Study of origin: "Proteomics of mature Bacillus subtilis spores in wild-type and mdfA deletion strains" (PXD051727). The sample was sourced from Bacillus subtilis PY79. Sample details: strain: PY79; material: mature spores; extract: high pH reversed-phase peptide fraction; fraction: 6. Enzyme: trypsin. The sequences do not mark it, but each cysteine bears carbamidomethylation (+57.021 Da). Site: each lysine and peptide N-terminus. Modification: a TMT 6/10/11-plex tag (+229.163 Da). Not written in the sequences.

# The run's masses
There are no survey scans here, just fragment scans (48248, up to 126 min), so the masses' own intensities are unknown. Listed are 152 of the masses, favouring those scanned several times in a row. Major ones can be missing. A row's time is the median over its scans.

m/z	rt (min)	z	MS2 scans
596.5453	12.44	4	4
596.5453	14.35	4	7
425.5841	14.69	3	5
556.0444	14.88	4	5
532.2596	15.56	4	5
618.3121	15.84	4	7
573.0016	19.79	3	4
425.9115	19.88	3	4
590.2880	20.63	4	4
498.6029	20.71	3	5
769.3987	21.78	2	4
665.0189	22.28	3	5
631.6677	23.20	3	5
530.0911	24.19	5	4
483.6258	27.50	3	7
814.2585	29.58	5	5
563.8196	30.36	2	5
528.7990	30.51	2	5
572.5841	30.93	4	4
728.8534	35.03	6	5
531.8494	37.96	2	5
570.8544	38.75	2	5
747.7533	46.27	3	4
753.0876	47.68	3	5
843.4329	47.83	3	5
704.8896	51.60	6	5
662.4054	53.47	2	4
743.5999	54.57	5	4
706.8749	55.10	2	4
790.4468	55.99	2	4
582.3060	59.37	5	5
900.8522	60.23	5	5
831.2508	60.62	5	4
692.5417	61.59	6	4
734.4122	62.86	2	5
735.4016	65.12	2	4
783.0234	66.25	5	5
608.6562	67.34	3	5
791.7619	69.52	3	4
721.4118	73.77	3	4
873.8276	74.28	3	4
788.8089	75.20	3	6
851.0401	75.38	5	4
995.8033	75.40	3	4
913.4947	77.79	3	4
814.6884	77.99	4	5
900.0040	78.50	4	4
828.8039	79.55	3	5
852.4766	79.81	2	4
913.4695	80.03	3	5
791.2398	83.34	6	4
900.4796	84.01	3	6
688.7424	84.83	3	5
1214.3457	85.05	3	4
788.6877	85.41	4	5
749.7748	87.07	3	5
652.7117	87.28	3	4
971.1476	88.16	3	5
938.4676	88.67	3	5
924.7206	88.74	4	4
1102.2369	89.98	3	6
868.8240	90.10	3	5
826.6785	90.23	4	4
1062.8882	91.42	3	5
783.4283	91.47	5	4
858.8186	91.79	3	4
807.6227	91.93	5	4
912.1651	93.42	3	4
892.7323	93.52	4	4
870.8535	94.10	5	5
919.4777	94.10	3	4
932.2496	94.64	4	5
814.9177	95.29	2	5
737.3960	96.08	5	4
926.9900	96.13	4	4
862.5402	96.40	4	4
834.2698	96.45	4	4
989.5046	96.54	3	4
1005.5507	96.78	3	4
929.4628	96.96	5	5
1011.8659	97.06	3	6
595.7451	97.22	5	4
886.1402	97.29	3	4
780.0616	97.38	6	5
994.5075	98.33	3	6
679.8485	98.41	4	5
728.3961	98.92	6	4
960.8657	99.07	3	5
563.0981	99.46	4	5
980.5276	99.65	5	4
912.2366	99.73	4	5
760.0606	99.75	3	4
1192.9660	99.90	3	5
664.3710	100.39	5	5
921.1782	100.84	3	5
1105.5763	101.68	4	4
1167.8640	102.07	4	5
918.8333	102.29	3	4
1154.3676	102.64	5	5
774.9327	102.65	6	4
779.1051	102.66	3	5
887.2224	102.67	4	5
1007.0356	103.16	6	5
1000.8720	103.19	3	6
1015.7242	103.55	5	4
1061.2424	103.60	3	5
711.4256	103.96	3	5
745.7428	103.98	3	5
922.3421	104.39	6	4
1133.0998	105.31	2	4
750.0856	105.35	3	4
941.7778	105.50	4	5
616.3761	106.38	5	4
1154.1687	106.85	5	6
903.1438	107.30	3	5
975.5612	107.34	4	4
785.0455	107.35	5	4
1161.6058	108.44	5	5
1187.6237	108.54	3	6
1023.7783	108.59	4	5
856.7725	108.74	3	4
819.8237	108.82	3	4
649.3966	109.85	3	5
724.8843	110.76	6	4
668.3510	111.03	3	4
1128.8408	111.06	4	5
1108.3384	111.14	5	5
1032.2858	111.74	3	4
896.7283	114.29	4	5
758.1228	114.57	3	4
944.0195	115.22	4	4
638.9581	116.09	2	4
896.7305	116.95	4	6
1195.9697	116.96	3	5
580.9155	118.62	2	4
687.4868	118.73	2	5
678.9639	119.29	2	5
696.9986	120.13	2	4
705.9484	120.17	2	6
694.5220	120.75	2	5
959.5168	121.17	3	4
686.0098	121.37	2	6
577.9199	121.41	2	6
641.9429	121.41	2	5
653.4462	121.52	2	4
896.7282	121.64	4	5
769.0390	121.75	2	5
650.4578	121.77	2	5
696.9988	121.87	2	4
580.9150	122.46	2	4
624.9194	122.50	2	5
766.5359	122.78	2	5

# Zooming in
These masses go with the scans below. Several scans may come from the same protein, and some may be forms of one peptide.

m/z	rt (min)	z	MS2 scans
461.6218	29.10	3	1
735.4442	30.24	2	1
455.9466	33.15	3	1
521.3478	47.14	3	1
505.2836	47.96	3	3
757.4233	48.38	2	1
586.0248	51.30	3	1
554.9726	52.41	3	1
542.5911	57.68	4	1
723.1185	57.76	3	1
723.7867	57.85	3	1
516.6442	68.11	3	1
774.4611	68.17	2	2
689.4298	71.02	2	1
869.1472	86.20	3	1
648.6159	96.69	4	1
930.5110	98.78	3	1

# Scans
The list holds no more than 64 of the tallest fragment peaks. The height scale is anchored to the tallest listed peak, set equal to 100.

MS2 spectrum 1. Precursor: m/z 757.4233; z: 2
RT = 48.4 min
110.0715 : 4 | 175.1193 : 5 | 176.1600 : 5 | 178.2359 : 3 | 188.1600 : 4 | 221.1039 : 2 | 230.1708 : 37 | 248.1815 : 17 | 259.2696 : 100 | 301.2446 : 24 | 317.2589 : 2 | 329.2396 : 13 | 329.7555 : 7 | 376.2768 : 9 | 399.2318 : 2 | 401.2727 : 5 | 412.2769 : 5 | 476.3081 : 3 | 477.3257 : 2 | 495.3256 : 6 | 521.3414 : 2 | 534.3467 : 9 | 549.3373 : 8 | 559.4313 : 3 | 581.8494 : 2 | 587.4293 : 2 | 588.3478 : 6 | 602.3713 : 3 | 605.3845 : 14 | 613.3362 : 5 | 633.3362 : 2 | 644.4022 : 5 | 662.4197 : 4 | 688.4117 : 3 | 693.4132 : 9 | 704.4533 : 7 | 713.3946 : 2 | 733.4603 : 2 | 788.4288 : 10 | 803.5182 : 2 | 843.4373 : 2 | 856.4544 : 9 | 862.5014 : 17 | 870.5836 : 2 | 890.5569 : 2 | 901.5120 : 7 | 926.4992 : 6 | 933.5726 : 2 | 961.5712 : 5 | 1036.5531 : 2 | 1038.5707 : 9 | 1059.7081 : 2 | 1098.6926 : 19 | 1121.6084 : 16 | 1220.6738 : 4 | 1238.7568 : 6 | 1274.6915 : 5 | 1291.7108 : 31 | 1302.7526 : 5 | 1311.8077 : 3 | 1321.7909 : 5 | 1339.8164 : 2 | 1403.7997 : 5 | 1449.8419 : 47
Peak assignments: immonium H at 110.07 | y1 at 175.12 | whole tag at 230.17 | a1 at 301.24 | b1 at 329.24 | b5^2 at 399.23 | b2-64 at 412.28 | b3-64 at 549.34 | y5 at 588.35 | b3 at 613.34 | b4-64 at 662.42 | b5-64 at 733.46 | y7 at 788.43 | b6-64 at 862.50 | y8 at 901.51 | b6 at 926.50 | b7-64 at 961.57 | y9 at 1038.57 | y10-64 at 1121.61
Suggested sequence: VM[Oxidation]HIAEVLNSR [0.99]

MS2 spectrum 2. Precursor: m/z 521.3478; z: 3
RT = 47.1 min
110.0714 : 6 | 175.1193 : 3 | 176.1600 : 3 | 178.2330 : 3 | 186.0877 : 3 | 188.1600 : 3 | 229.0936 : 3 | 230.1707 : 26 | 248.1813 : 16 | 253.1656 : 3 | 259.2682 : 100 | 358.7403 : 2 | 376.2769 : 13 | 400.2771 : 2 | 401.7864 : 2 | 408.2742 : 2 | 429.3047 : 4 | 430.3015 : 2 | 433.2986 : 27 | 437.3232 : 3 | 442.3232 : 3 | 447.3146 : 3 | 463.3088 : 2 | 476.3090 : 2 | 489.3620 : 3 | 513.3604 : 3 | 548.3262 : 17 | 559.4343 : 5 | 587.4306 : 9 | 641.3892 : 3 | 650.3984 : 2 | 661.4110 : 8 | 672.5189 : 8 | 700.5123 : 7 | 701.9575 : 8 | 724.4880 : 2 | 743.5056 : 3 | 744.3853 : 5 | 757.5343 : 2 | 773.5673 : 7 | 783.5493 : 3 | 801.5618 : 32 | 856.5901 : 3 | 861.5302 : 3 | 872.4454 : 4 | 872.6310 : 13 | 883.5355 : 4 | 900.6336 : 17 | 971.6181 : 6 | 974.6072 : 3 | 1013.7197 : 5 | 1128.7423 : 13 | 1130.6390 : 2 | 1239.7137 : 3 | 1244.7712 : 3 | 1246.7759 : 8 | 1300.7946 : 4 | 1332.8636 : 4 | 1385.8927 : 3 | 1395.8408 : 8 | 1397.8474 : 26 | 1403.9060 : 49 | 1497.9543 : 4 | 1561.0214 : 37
Peak assignments: whole tag at 230.17 | y1 at 376.28 | y2 at 433.30 | y3 at 548.33 | a1 at 559.43 | b1 at 587.43 | y4 at 661.41 | a2 at 672.52 | b2 at 700.51 | a3 at 773.57 | b3-18 at 783.55 | b3 at 801.56 | y6 at 861.53 | a4 at 872.63 | b4 at 900.63 | y7 at 974.61 | b5 at 1013.72 | b6 at 1128.74
Suggested sequence: KITVIDGK selected as M+1 [0.99]

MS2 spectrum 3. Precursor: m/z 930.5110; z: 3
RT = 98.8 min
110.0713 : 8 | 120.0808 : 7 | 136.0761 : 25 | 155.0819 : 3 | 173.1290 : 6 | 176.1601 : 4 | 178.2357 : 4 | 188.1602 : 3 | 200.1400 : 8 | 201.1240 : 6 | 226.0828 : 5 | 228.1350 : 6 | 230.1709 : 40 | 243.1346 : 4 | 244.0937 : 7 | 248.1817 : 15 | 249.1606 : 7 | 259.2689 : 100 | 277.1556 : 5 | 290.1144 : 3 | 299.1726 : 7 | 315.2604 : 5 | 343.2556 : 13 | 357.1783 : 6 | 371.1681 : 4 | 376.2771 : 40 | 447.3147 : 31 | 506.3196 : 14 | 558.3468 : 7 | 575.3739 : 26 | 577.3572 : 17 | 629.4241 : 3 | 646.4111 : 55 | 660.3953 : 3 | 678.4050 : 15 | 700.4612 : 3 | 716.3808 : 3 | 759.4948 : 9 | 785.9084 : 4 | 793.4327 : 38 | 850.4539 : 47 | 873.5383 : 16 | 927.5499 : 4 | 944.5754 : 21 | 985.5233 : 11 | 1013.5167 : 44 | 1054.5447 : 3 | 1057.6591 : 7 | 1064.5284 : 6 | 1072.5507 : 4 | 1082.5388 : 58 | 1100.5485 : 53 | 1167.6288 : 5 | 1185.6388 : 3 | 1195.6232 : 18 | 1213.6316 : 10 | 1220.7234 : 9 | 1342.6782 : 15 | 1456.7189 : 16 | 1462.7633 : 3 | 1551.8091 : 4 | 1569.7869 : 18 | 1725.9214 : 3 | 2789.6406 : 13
Peak assignments: immonium Y at 136.08 | internal-SL-28 at 173.13 | internal-NI-28 at 200.14 | internal-SL at 201.12 | internal-EN-18 at 226.08 | internal-NI at 228.14 | whole tag at 230.17 | internal-LE at 243.13 | internal-EN at 244.09 | internal-IY-28 at 249.16 | internal-IY at 277.16 | internal-LAN at 299.17 | a1 at 315.26 | b1 at 343.26 | internal-LEN at 357.18 | y1 at 376.28 | y2 at 447.31 | b2 at 506.32 | y3-17 at 558.35 | y3 at 575.37 | b3 at 577.36 | y4 at 646.41 | b4-18 at 660.40 | b4 at 678.41 | y5 at 759.49 | b5 at 793.43 | b6 at 850.45 | y6 at 873.54 | y7-17 at 927.55 | y7 at 944.58 | a7 at 985.52 | b7 at 1013.52 | y8 at 1057.66 | a8 at 1072.55 | b8-18 at 1082.54 | b8 at 1100.55 | a9 at 1185.64 | b9-18 at 1195.62 | b9 at 1213.63 | y9 at 1220.72 | b10 at 1342.68 | b11 at 1456.72
Suggested sequence: IYATDGYSLENIYLANIAQAK [0.99]

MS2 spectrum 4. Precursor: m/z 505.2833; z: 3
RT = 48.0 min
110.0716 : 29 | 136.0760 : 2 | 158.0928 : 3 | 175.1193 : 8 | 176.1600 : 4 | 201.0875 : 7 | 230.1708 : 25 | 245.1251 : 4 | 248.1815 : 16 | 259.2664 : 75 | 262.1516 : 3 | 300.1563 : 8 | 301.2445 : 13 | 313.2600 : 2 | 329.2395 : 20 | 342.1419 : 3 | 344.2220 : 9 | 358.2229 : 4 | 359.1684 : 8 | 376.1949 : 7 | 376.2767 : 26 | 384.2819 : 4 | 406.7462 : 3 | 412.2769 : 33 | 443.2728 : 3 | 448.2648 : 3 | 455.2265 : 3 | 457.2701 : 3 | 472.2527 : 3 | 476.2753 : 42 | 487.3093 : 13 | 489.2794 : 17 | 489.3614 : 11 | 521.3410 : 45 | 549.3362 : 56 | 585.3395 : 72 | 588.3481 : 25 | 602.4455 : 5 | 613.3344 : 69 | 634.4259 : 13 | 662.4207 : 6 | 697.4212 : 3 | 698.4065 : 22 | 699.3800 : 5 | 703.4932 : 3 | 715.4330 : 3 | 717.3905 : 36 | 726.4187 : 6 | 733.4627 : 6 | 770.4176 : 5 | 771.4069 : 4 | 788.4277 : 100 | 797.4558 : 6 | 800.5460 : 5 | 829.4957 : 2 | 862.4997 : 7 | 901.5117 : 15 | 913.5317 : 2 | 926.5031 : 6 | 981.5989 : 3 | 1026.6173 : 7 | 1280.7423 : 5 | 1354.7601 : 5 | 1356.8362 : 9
The same neutral mass as scan 1, in a different charge state and at about the same time. Recurring here: that scan's b1, b3, b6, y1, y5, y7 and y8.
Peak assignments: immonium H at 110.07 | y1-17 at 158.09 | y1 at 175.12 | internal-AE at 201.09 | whole tag at 230.17 | y2-17 at 245.13 | y2 at 262.15 | internal-AEV at 300.16 | a1 at 301.24 | b1 at 329.24 | y3-17 at 359.17 | y3 at 376.19 | b2-64 at 412.28 | y4-17 at 472.25 | b2 at 476.28 | y4 at 489.28 | b3-64 at 549.34 | a3 at 585.34 | y5 at 588.35 | b3 at 613.33 | b4-64 at 662.42 | y6-18 at 699.38 | y6 at 717.39 | b4 at 726.42 | b5-64 at 733.46 | y7-18 at 770.42 | y7-17 at 771.41 | y7 at 788.43 | b5 at 797.46 | b6-64 at 862.50 | y8 at 901.51 | b6 at 926.50
Suggested sequence: VM[Oxidation]HIAEVLNSR [0.99]
Likely co-fragmented peptide: RVTEPTLLK (3+), giving y1 at 376.28 | y2 at 489.36 | y3 at 602.45 | y4 at 703.49 | b4 at 715.43 | y5 at 800.55 | b6 at 913.53 | b7 at 1026.62

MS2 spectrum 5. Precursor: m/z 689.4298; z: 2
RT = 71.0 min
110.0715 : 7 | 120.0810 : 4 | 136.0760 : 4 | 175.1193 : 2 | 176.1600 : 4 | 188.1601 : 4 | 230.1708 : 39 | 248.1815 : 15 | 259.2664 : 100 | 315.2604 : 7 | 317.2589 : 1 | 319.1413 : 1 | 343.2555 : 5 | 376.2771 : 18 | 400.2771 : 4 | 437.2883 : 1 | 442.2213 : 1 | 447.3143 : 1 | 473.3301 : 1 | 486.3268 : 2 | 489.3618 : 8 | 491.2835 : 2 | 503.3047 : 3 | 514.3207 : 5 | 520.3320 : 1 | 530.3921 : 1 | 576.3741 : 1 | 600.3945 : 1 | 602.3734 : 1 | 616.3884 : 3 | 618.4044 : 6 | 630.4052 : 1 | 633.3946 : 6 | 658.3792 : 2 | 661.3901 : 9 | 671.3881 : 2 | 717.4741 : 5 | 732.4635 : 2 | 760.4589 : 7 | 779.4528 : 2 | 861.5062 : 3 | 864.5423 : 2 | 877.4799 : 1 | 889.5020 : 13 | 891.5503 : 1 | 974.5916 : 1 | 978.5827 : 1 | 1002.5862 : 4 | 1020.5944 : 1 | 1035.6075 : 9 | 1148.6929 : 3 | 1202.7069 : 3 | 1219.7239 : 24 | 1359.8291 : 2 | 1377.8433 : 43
Peak assignments: immonium F at 120.08 | whole tag at 230.17 | a1 at 315.26 | internal-GNF at 319.14 | b1 at 343.26 | y1 at 376.28 | b2 at 400.28 | a3 at 486.33 | y2 at 489.36 | b3 at 514.32 | y3-18 at 600.39 | y3 at 618.40 | a4 at 633.39 | b4 at 661.39 | y4 at 717.47 | a5 at 732.46 | b5 at 760.46 | a6 at 861.51 | y5 at 864.54 | b6 at 889.50 | a7 at 974.59 | y6 at 978.58 | b7 at 1002.59 | y7 at 1035.61
Suggested sequence: IGNFVEIK [0.99]

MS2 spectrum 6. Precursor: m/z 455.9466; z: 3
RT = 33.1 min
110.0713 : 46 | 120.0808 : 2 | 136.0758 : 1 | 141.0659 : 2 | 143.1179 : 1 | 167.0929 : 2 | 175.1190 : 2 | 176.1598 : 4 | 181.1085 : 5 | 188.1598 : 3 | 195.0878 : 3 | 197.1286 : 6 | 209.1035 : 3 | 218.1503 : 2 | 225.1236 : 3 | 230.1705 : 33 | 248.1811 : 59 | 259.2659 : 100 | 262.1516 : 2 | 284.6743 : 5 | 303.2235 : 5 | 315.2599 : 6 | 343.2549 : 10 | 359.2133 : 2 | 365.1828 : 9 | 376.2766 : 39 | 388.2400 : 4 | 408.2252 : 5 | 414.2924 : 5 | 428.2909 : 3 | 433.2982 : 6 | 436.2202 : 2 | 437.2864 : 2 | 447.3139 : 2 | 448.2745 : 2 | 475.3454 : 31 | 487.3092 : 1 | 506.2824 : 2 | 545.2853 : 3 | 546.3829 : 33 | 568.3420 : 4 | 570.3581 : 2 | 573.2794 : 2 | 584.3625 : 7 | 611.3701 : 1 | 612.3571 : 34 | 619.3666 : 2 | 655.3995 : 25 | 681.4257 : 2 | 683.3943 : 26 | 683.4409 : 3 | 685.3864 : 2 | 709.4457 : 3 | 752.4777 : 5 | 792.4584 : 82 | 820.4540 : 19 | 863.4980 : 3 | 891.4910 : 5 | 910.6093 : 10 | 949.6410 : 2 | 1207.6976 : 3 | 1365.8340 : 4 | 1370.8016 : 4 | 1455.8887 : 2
Peak assignments: immonium H at 110.07 | whole tag at 230.17 | y1 at 376.28 | y2 at 475.35 | y3 at 546.38 | a4 at 584.36 | b4 at 612.36 | a5 at 655.40 | b5 at 683.39 | y4 at 683.44 | a6 at 792.46 | b6 at 820.45 | a7 at 863.50 | b7 at 891.49 | prec at 1365.83
Suggested sequence: Q[Ammonia-loss]LGTAHAVK [0.50]; else LQ[Ammonia-loss]GTAHAVK [0.05]
The order of two neighbouring residues is in doubt.

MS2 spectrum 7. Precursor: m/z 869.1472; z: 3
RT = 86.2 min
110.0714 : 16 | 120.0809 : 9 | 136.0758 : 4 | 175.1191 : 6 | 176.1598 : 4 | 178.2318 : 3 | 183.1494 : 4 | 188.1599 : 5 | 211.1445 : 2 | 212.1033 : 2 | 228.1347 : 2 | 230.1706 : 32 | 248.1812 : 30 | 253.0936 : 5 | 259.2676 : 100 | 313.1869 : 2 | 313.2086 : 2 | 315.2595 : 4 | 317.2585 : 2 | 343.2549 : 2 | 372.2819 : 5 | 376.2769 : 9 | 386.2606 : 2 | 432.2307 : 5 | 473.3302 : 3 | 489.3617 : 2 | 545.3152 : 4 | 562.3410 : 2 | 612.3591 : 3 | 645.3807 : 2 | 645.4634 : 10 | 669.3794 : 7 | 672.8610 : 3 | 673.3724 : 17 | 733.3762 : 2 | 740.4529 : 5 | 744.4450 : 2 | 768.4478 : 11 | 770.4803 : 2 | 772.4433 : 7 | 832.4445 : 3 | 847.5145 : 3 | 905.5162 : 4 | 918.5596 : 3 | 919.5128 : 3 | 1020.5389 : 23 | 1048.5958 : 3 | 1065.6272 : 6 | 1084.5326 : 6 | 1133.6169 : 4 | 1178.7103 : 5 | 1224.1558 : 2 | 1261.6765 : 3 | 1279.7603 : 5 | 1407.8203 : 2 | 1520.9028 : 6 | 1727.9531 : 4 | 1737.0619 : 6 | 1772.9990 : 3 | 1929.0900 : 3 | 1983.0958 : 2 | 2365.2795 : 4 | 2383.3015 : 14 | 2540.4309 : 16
Peak assignments: immonium H at 110.07 | immonium F at 120.08 | y1 at 175.12 | whole tag at 230.17 | b4-64 at 612.36 | y3 at 645.46 | b5-64 at 669.38 | b5 at 733.38 | b6-64 at 768.45 | b6 at 832.44 | y5 at 847.51 | y6 at 918.56 | b8-64 at 1020.54 | y7-17 at 1048.60 | y7 at 1065.63 | b8 at 1084.53 | b9-64 at 1133.62 | y8 at 1178.71 | b10-64 at 1261.68 | y9 at 1279.76 | y10 at 1407.82 | y11 at 1520.90 | y13 at 1773.00 | y15 at 1929.09
Suggested sequence: M[Oxidation]IGEGVHDLQTLFASDLKR selected as M+1 [0.99]

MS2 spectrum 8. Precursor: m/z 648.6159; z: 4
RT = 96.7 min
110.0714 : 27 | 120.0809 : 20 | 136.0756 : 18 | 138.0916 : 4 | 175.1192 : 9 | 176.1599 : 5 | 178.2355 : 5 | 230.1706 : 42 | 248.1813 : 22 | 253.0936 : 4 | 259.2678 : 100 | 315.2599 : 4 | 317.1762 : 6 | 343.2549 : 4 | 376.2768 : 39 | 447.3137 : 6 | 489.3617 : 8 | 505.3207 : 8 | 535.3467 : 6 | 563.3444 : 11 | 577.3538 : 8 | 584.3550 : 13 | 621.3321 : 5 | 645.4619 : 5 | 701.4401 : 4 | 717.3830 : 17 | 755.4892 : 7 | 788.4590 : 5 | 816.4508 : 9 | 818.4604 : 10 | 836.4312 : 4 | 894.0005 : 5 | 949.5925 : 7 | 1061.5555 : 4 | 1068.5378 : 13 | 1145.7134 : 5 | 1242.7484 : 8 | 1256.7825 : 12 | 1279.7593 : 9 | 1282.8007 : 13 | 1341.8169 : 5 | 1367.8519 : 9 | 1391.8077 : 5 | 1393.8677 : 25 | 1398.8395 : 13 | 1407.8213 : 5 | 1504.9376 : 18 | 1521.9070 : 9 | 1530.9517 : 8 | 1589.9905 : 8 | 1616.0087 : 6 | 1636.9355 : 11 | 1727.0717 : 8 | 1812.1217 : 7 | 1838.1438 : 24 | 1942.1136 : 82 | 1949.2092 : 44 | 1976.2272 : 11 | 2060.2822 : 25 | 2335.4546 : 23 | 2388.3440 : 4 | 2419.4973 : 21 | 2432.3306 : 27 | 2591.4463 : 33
Peak assignments: immonium H at 110.07 | immonium F at 120.08 | y1 at 175.12 | whole tag at 230.17 | y3 at 645.46 | b5 at 717.38 | a6 at 788.46 | b6 at 816.45 | b8 at 1068.54 | y9 at 1279.76 | y10 at 1407.82
Suggested sequence: MIGEGVHDLQTLFASDLKR selected as M+3 [0.90]

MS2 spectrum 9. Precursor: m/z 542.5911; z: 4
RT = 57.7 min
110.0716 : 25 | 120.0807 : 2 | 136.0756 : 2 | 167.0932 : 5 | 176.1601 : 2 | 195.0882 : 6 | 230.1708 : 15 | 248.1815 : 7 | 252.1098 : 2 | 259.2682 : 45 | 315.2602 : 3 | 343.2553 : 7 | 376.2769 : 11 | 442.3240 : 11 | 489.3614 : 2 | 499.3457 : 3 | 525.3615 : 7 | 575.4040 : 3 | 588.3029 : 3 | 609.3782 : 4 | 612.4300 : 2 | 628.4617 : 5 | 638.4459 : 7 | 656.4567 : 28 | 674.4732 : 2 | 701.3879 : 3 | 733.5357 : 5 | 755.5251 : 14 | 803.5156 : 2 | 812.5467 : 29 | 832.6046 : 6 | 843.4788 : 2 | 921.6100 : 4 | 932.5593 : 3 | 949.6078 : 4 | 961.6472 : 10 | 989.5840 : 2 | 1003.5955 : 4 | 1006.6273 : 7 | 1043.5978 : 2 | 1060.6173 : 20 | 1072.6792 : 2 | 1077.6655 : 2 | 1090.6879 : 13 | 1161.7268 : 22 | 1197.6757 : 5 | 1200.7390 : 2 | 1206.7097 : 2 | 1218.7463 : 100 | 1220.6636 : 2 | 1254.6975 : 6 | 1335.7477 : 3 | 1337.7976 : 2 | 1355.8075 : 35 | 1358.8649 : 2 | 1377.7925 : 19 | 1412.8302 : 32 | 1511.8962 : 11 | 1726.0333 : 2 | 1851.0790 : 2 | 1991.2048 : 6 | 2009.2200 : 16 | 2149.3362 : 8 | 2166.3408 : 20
Peak assignments: immonium H at 110.07 | internal-GH-28 at 167.09 | internal-GH at 195.09 | whole tag at 230.17 | internal-GHG at 252.11 | a1 at 315.26 | b1 at 343.26 | y1 at 376.28 | b2 at 442.32 | b3-18 at 525.36 | a4 at 628.46 | b4-18 at 638.45 | b4 at 656.46 | y2 at 733.54 | b5 at 755.53 | b6 at 812.55 | y3 at 832.60 | a7 at 921.61 | b7 at 949.61 | y4 at 961.65 | b8 at 1006.63 | y5-18 at 1072.68 | b9 at 1077.67 | y5 at 1090.69 | y6 at 1161.73 | y7-18 at 1200.74 | b10 at 1206.71 | y7 at 1218.75 | b11 at 1335.75 | y8-18 at 1337.80 | y8 at 1355.81 | y9 at 1412.83 | y10 at 1511.90 | y12 at 1726.03
Suggested sequence: LVTIVGHGAEEVKK [0.99]

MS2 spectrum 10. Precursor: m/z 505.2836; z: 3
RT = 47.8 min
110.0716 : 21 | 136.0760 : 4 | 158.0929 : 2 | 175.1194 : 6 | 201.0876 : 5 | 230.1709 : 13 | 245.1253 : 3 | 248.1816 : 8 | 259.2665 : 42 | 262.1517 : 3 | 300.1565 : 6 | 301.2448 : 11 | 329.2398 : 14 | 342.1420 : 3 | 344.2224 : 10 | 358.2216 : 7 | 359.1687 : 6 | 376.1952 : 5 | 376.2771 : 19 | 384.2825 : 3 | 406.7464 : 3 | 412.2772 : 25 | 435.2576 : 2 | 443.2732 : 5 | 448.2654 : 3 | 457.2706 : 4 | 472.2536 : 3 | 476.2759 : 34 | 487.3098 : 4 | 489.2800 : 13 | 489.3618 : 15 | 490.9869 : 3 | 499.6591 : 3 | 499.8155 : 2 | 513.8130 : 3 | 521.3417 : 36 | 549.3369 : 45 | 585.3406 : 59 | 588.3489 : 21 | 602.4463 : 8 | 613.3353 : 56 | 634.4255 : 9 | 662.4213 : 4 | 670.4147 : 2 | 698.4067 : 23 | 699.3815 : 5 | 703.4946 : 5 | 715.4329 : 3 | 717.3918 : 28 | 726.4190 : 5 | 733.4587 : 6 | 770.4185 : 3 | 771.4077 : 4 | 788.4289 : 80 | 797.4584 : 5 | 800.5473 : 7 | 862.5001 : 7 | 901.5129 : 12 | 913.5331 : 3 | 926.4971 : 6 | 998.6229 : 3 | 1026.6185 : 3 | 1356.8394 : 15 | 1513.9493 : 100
The same precursor as scan 4 and at about the same time. Shared peaks include scan 4's y1, y2, y3, y4, y5, y6, y7 and y8.
Peak assignments: immonium H at 110.07 | y1-17 at 158.09 | y1 at 175.12 | internal-AE at 201.09 | whole tag at 230.17 | y2-17 at 245.13 | y2 at 262.15 | internal-AEV at 300.16 | a1 at 301.24 | b1 at 329.24 | y3-17 at 359.17 | y3 at 376.20 | b2-64 at 412.28 | y4-17 at 472.25 | b2 at 476.28 | y4 at 489.28 | b3-64 at 549.34 | a3 at 585.34 | y5 at 588.35 | b3 at 613.34 | b4-64 at 662.42 | y6-18 at 699.38 | y6 at 717.39 | b4 at 726.42 | b5-64 at 733.46 | y7-18 at 770.42 | y7-17 at 771.41 | y7 at 788.43 | b5 at 797.46 | b6-64 at 862.50 | y8 at 901.51 | b6 at 926.50
Suggested sequence: VM[Oxidation]HIAEVLNSR [0.99]
Likely co-fragmented peptide: RVTEPTLLK (3+), giving y1 at 376.28 | y2 at 489.36 | y3 at 602.45 | y4 at 703.49 | b4 at 715.43 | y5 at 800.55 | b6 at 913.53 | b7 at 1026.62

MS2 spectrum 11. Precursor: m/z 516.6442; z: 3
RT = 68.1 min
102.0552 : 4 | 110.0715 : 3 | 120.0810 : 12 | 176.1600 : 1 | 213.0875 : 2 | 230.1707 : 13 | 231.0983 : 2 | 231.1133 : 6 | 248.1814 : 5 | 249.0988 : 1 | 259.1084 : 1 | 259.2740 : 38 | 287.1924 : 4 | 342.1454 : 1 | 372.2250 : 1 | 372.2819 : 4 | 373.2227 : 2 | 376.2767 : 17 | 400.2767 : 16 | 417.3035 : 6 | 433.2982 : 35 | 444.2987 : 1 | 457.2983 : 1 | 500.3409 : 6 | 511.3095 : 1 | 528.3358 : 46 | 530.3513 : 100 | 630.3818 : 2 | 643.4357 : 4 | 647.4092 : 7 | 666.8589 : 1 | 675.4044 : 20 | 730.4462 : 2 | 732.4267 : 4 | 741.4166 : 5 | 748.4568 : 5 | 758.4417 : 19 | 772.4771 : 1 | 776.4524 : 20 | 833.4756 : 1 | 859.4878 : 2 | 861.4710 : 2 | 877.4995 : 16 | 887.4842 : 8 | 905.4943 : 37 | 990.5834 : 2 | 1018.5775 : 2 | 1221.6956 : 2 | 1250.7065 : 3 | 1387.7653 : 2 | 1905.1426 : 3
Peak assignments: immonium E at 102.06 | immonium F at 120.08 | internal-TE-18 at 213.09 | whole tag at 230.17 | internal-TE at 231.10 | b1 at 287.19 | a2 at 372.28 | y1 at 376.28 | b2 at 400.28 | y2 at 433.30 | a3 at 500.34 | b3-17 at 511.31 | b3 at 528.34 | y3 at 530.35 | y4 at 643.44 | a4 at 647.41 | b4 at 675.40 | a5 at 748.46 | b5-18 at 758.44 | y5 at 772.48 | b5 at 776.45 | a6 at 877.50 | b6-18 at 887.48 | b6 at 905.49 | a7 at 990.58 | b7 at 1018.58
Suggested sequence: GLQFTELPGK [0.99]

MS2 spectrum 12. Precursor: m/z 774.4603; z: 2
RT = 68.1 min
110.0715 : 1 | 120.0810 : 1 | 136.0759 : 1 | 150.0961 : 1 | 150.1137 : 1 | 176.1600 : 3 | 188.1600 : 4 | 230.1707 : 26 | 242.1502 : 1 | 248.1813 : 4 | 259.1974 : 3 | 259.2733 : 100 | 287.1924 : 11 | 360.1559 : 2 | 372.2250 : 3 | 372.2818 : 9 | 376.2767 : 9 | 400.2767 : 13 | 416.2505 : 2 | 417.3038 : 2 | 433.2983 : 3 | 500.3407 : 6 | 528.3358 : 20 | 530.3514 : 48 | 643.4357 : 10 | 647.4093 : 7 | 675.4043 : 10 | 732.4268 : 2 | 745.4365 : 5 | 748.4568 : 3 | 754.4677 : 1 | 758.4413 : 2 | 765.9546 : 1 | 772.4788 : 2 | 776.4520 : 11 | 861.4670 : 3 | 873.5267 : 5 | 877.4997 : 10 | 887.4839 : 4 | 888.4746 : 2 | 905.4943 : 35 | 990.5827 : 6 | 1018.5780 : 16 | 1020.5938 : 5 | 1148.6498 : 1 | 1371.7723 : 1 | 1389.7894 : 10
The same neutral mass as scan 11, in a different charge state and at about the same time. Shared peaks include that scan's b5, b6, b7, y1, y2, y3, y4 and y5.
Peak assignments: immonium F at 120.08 | whole tag at 230.17 | internal-LQ at 242.15 | a1 at 259.20 | b1 at 287.19 | a2 at 372.28 | y1 at 376.28 | b2 at 400.28 | y2 at 433.30 | a3 at 500.34 | b3 at 528.34 | y3 at 530.35 | y4 at 643.44 | a4 at 647.41 | b4 at 675.40 | a5 at 748.46 | y5-18 at 754.47 | b5-18 at 758.44 | prec-17^2 at 765.95 | y5 at 772.48 | b5 at 776.45 | y6 at 873.53 | a6 at 877.50 | b6-18 at 887.48 | b6-17 at 888.47 | b6 at 905.49 | a7 at 990.58 | b7 at 1018.58 | y7 at 1020.59 | y8 at 1148.65
Suggested sequence: GLQFTELPGK [0.99]

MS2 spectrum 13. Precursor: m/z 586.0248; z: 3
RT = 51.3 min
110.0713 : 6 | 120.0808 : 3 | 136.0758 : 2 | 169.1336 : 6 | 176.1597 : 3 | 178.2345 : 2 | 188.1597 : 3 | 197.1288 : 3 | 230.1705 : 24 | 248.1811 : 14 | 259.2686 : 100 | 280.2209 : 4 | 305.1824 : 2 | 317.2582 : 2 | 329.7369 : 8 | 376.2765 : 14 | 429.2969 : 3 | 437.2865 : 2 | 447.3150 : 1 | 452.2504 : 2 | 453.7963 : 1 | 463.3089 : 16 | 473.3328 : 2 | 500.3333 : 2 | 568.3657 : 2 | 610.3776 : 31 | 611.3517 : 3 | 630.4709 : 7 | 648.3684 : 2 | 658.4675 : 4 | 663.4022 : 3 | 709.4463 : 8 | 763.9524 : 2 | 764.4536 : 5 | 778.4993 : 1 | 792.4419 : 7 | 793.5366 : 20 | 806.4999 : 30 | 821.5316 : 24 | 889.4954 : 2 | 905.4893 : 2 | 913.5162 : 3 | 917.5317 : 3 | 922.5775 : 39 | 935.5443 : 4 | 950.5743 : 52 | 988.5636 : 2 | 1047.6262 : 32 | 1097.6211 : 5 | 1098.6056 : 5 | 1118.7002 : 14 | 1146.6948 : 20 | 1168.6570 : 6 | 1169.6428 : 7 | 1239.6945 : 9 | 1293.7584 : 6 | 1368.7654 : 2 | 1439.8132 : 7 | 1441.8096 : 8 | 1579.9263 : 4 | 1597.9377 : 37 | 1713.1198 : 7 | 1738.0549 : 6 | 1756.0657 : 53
Peak assignments: immonium F at 120.08 | immonium Y at 136.08 | internal-PV-28 at 169.13 | internal-PV at 197.13 | whole tag at 230.17 | b2^2 at 329.74 | y1 at 376.28 | y2 at 463.31 | y3 at 610.38 | a2 at 630.47 | b2 at 658.47 | y4 at 709.45 | a3 at 793.54 | y5 at 806.50 | b3 at 821.53 | y6-18 at 917.53 | a4 at 922.58 | y6 at 935.54 | b4 at 950.57 | b5 at 1047.63 | y7 at 1098.61 | a6 at 1118.70 | b6 at 1146.69 | y8 at 1169.64 | b7 at 1293.76 | prec at 1756.07
Suggested sequence: KAYEPVFSK [0.99]

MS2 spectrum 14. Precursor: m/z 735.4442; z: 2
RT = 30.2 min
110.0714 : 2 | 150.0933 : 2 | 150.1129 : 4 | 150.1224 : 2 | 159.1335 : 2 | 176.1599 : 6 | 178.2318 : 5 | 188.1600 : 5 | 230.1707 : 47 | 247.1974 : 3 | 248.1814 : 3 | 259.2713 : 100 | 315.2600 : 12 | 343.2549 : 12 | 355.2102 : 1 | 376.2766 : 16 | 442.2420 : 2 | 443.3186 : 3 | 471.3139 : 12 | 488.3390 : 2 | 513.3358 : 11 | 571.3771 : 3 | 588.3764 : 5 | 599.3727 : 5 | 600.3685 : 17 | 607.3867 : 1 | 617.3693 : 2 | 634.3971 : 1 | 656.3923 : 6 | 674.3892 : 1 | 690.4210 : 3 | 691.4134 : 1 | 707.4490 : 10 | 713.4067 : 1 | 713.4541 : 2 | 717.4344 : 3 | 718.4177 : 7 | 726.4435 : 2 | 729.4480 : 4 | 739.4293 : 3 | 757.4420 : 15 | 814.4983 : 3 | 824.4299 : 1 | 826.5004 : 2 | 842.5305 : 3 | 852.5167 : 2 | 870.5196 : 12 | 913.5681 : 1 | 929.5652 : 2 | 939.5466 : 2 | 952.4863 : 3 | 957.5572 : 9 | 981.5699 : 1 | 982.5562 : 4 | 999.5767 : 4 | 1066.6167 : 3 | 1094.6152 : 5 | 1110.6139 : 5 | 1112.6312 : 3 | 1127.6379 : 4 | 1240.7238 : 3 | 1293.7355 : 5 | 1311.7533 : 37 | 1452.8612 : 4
Peak assignments: immonium H at 110.07 | whole tag at 230.17 | a1 at 315.26 | b1 at 343.25 | y1 at 376.28 | a2 at 443.32 | b2 at 471.31 | y2 at 513.34 | a3 at 571.38 | b3 at 599.37 | y3 at 600.37 | b4 at 656.39 | y4 at 713.45 | prec-18^2 at 726.44 | a5 at 729.45 | b5-18 at 739.43 | b5 at 757.44 | y5 at 814.50 | a6 at 842.53 | b6-18 at 852.52 | b6 at 870.52 | a7 at 929.57 | b7-18 at 939.55 | b7 at 957.56 | y7-18 at 981.57 | y7-17 at 982.56 | y7 at 999.58 | a8 at 1066.62 | b8 at 1094.62 | y8-17 at 1110.61 | y8 at 1127.64
Suggested sequence: LQQGTISHK [0.99]

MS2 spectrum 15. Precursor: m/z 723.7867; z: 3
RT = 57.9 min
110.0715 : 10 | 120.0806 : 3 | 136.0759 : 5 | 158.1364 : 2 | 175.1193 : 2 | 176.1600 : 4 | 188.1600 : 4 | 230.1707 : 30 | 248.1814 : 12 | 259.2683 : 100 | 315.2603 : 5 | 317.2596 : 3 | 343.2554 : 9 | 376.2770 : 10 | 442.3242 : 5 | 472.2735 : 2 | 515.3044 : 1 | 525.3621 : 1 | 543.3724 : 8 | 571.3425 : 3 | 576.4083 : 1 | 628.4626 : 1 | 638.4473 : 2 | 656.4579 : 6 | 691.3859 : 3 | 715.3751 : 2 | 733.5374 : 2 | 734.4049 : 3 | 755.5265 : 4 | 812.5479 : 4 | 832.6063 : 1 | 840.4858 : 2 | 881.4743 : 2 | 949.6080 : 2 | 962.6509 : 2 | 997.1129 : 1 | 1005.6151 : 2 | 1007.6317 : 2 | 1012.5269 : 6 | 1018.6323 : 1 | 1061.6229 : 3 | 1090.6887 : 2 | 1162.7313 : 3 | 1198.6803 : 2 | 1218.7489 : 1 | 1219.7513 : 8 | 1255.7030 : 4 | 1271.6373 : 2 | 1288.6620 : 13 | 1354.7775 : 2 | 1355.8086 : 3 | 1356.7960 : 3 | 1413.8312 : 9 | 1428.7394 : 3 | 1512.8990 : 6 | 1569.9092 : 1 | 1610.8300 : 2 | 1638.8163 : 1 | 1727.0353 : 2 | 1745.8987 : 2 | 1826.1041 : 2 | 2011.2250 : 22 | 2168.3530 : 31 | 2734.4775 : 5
Peak assignments: immonium H at 110.07 | whole tag at 230.17 | a1 at 315.26 | b1 at 343.26 | y1 at 376.28 | b2 at 442.32 | b3-18 at 525.36 | b3 at 543.37 | a4 at 628.46 | b4-18 at 638.45 | b4 at 656.46 | y2 at 733.54 | b5 at 755.53 | b6 at 812.55 | y3 at 832.61 | b7 at 949.61 | y5 at 1090.69 | y7 at 1218.75 | y7+i at 1219.75 | y8 at 1355.81
Suggested sequence: LVTIVGHGAEEVKK selected as M+2 [0.99]

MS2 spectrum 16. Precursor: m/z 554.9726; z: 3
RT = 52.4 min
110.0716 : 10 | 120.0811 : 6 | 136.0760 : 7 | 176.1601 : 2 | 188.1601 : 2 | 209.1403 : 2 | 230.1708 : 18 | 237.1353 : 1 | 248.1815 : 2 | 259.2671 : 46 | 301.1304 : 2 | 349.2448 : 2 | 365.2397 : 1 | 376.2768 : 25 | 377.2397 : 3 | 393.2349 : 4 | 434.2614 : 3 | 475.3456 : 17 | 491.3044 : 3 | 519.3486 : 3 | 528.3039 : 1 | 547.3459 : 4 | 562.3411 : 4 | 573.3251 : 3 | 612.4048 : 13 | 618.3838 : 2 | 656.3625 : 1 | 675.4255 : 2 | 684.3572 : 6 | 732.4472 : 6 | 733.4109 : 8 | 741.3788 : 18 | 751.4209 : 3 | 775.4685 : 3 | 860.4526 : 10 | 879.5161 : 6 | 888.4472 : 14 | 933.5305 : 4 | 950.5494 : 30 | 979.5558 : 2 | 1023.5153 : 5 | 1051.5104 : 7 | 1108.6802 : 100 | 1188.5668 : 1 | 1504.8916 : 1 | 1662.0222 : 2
Peak assignments: immonium H at 110.07 | immonium F at 120.08 | immonium Y at 136.08 | whole tag at 230.17 | a1 at 365.24 | y1 at 376.28 | b1 at 393.23 | y2 at 475.35 | a2 at 528.30 | y3 at 612.40 | a3 at 656.36 | b3 at 684.36 | b4 at 741.38 | y4 at 775.47 | a5 at 860.45 | b5 at 888.45 | y6 at 979.56 | a6 at 1023.52 | b6 at 1051.51 | b7 at 1188.57
Suggested sequence: YYQGFYHVK [0.99]

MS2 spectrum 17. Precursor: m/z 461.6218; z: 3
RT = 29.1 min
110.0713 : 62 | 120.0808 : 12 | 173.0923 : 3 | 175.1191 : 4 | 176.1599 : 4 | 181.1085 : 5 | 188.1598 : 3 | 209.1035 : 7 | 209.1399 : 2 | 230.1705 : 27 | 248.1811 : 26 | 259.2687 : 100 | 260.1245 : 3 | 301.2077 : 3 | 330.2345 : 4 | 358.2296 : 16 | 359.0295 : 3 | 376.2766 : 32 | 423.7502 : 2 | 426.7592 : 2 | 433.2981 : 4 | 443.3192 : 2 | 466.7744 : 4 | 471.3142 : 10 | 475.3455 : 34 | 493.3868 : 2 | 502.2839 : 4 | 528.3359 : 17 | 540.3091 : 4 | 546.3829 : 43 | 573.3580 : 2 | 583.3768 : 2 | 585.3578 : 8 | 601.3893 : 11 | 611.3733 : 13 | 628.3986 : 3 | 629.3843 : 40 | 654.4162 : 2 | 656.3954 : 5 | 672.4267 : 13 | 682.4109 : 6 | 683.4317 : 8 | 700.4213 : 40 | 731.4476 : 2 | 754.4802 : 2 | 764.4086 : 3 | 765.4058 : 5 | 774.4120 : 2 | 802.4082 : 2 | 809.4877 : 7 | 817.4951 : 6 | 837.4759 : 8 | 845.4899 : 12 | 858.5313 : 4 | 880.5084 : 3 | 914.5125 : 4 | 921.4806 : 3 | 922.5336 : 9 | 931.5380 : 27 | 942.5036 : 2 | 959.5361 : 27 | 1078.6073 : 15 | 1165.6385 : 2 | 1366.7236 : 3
Peak assignments: immonium H at 110.07 | internal-TA at 173.09 | internal-AH-28 at 181.11 | internal-AH at 209.10 | whole tag at 230.17 | a1 at 330.23 | b1 at 358.23 | y1 at 376.28 | a2 at 443.32 | b2 at 471.31 | y2 at 475.35 | b3 at 528.34 | y3 at 546.38 | a4 at 601.39 | b4-18 at 611.37 | b4 at 629.38 | a5 at 672.43 | b5-18 at 682.41 | b5 at 700.42 | y5 at 754.48 | a6 at 809.49 | b6 at 837.48
Suggested sequence: QLGTAHAVK [0.99]

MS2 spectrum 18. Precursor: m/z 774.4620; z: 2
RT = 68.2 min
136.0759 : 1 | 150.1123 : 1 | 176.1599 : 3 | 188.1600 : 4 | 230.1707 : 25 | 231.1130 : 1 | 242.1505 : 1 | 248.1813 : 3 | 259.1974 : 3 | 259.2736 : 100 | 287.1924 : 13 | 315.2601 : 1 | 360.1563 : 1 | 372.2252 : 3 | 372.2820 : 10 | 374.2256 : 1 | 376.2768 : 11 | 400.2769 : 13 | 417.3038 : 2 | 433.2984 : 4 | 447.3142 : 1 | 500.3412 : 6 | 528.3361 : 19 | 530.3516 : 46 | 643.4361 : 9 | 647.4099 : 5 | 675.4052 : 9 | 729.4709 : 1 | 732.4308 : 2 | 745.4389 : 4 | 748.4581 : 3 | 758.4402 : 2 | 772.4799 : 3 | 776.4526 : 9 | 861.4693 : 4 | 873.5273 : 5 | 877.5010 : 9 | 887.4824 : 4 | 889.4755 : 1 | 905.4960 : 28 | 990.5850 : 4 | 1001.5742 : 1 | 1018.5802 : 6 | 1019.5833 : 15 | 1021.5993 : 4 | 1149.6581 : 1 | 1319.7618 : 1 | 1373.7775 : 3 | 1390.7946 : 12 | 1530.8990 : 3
Same neutral mass as scan 11, at another charge and at about the same time. The peaks in common include that scan's b5, b6, b7, y1, y2, y3, y4 and y5.
Peak assignments: whole tag at 230.17 | internal-LQ at 242.15 | a1 at 259.20 | b1 at 287.19 | a2 at 372.28 | y1 at 376.28 | b2 at 400.28 | y2 at 433.30 | a3 at 500.34 | b3 at 528.34 | y3 at 530.35 | y4 at 643.44 | a4 at 647.41 | b4 at 675.41 | a5 at 748.46 | b5-18 at 758.44 | y5 at 772.48 | b5 at 776.45 | y6 at 873.53 | a6 at 877.50 | b6-18 at 887.48 | b6 at 905.50 | a7 at 990.59 | b7 at 1018.58
Suggested sequence: GLQFTELPGK [0.99]

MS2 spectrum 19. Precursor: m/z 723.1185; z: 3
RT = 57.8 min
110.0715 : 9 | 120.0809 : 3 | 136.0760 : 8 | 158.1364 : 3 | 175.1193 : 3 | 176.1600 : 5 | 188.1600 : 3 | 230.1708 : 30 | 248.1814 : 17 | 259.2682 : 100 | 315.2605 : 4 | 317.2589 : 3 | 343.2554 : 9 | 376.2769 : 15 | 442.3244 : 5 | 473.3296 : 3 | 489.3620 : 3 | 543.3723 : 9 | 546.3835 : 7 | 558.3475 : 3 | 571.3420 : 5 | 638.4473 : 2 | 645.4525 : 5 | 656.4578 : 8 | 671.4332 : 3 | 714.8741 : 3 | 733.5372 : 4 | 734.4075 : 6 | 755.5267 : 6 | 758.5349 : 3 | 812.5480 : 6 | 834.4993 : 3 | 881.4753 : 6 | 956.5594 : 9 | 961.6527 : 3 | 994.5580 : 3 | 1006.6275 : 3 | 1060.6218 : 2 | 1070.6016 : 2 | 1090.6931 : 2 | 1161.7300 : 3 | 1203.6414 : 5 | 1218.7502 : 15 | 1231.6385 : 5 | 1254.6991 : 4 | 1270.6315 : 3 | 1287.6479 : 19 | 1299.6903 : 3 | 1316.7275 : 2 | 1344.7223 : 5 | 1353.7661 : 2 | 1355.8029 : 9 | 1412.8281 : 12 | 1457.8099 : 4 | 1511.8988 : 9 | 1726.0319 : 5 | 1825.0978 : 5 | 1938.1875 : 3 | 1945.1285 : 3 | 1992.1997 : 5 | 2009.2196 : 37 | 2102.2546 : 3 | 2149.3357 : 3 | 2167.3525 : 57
The same neutral mass as scan 9, at another charge and at about the same time. Recurring here: scan 9's y4, y5, y6, y7, y8, y9, y10 and y12.
Peak assignments: immonium H at 110.07 | whole tag at 230.17 | a1 at 315.26 | b1 at 343.26 | y1 at 376.28 | b2 at 442.32 | b3 at 543.37 | b4-18 at 638.45 | b4 at 656.46 | y2 at 733.54 | b5 at 755.53 | b6 at 812.55 | y4 at 961.65 | b8 at 1006.63 | y5 at 1090.69 | y6 at 1161.73 | y7 at 1218.75 | y8 at 1355.80 | y9 at 1412.83 | y10 at 1511.90 | y12 at 1726.03 | y13 at 1825.10 | prec at 2167.35
Suggested sequence: LVTIVGHGAEEVKK [0.99]

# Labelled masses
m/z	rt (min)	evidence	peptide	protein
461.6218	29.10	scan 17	QLGTAHAVK	glmU
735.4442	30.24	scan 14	LQQGTISHK	clsB
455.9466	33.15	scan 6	Q[Ammonia-loss]LGTAHAVK (uncertain)	glmU, if the peptide is right
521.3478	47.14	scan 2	KITVIDGK selected as M+1	clsB
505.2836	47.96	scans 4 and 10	VM[Oxidation]HIAEVLNSR	lutA
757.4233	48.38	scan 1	VM[Oxidation]HIAEVLNSR	lutA
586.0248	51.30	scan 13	KAYEPVFSK	clsB
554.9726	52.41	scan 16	YYQGFYHVK	clsB
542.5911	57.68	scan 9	LVTIVGHGAEEVKK	glmU
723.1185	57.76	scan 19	LVTIVGHGAEEVKK	glmU
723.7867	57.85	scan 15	LVTIVGHGAEEVKK selected as M+2	glmU
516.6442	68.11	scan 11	GLQFTELPGK	lutA
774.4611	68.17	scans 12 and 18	GLQFTELPGK	lutA
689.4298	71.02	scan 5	IGNFVEIK	glmU
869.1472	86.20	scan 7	M[Oxidation]IGEGVHDLQTLFASDLKR selected as M+1	clsB
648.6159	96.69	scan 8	MIGEGVHDLQTLFASDLKR selected as M+3	clsB
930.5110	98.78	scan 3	IYATDGYSLENIYLANIAQAK	clsB

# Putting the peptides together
- Scans 1, 4, 10, 11, 12 and 18: 2 peptides of Lactate utilization protein A (lutA, O07020). These scans cover residues 158-167 and 228-238 of its 238 residues.
- Scans 2, 3, 7, 8, 13, 14 and 16: 6 peptides of Minor cardiolipin synthase ClsB (clsB, P45865). These scans cover residues 32-40, 148-155, 185-203, 217-246 and 310-318 of its 398 residues.
- Scans 5, 9, 15, 17 and 19: 3 peptides of Bifunctional protein GlmU (glmU, P14192). These scans cover residues 49-62, 76-84 and 344-351 of its 456 residues. Scan 6 may belong here too.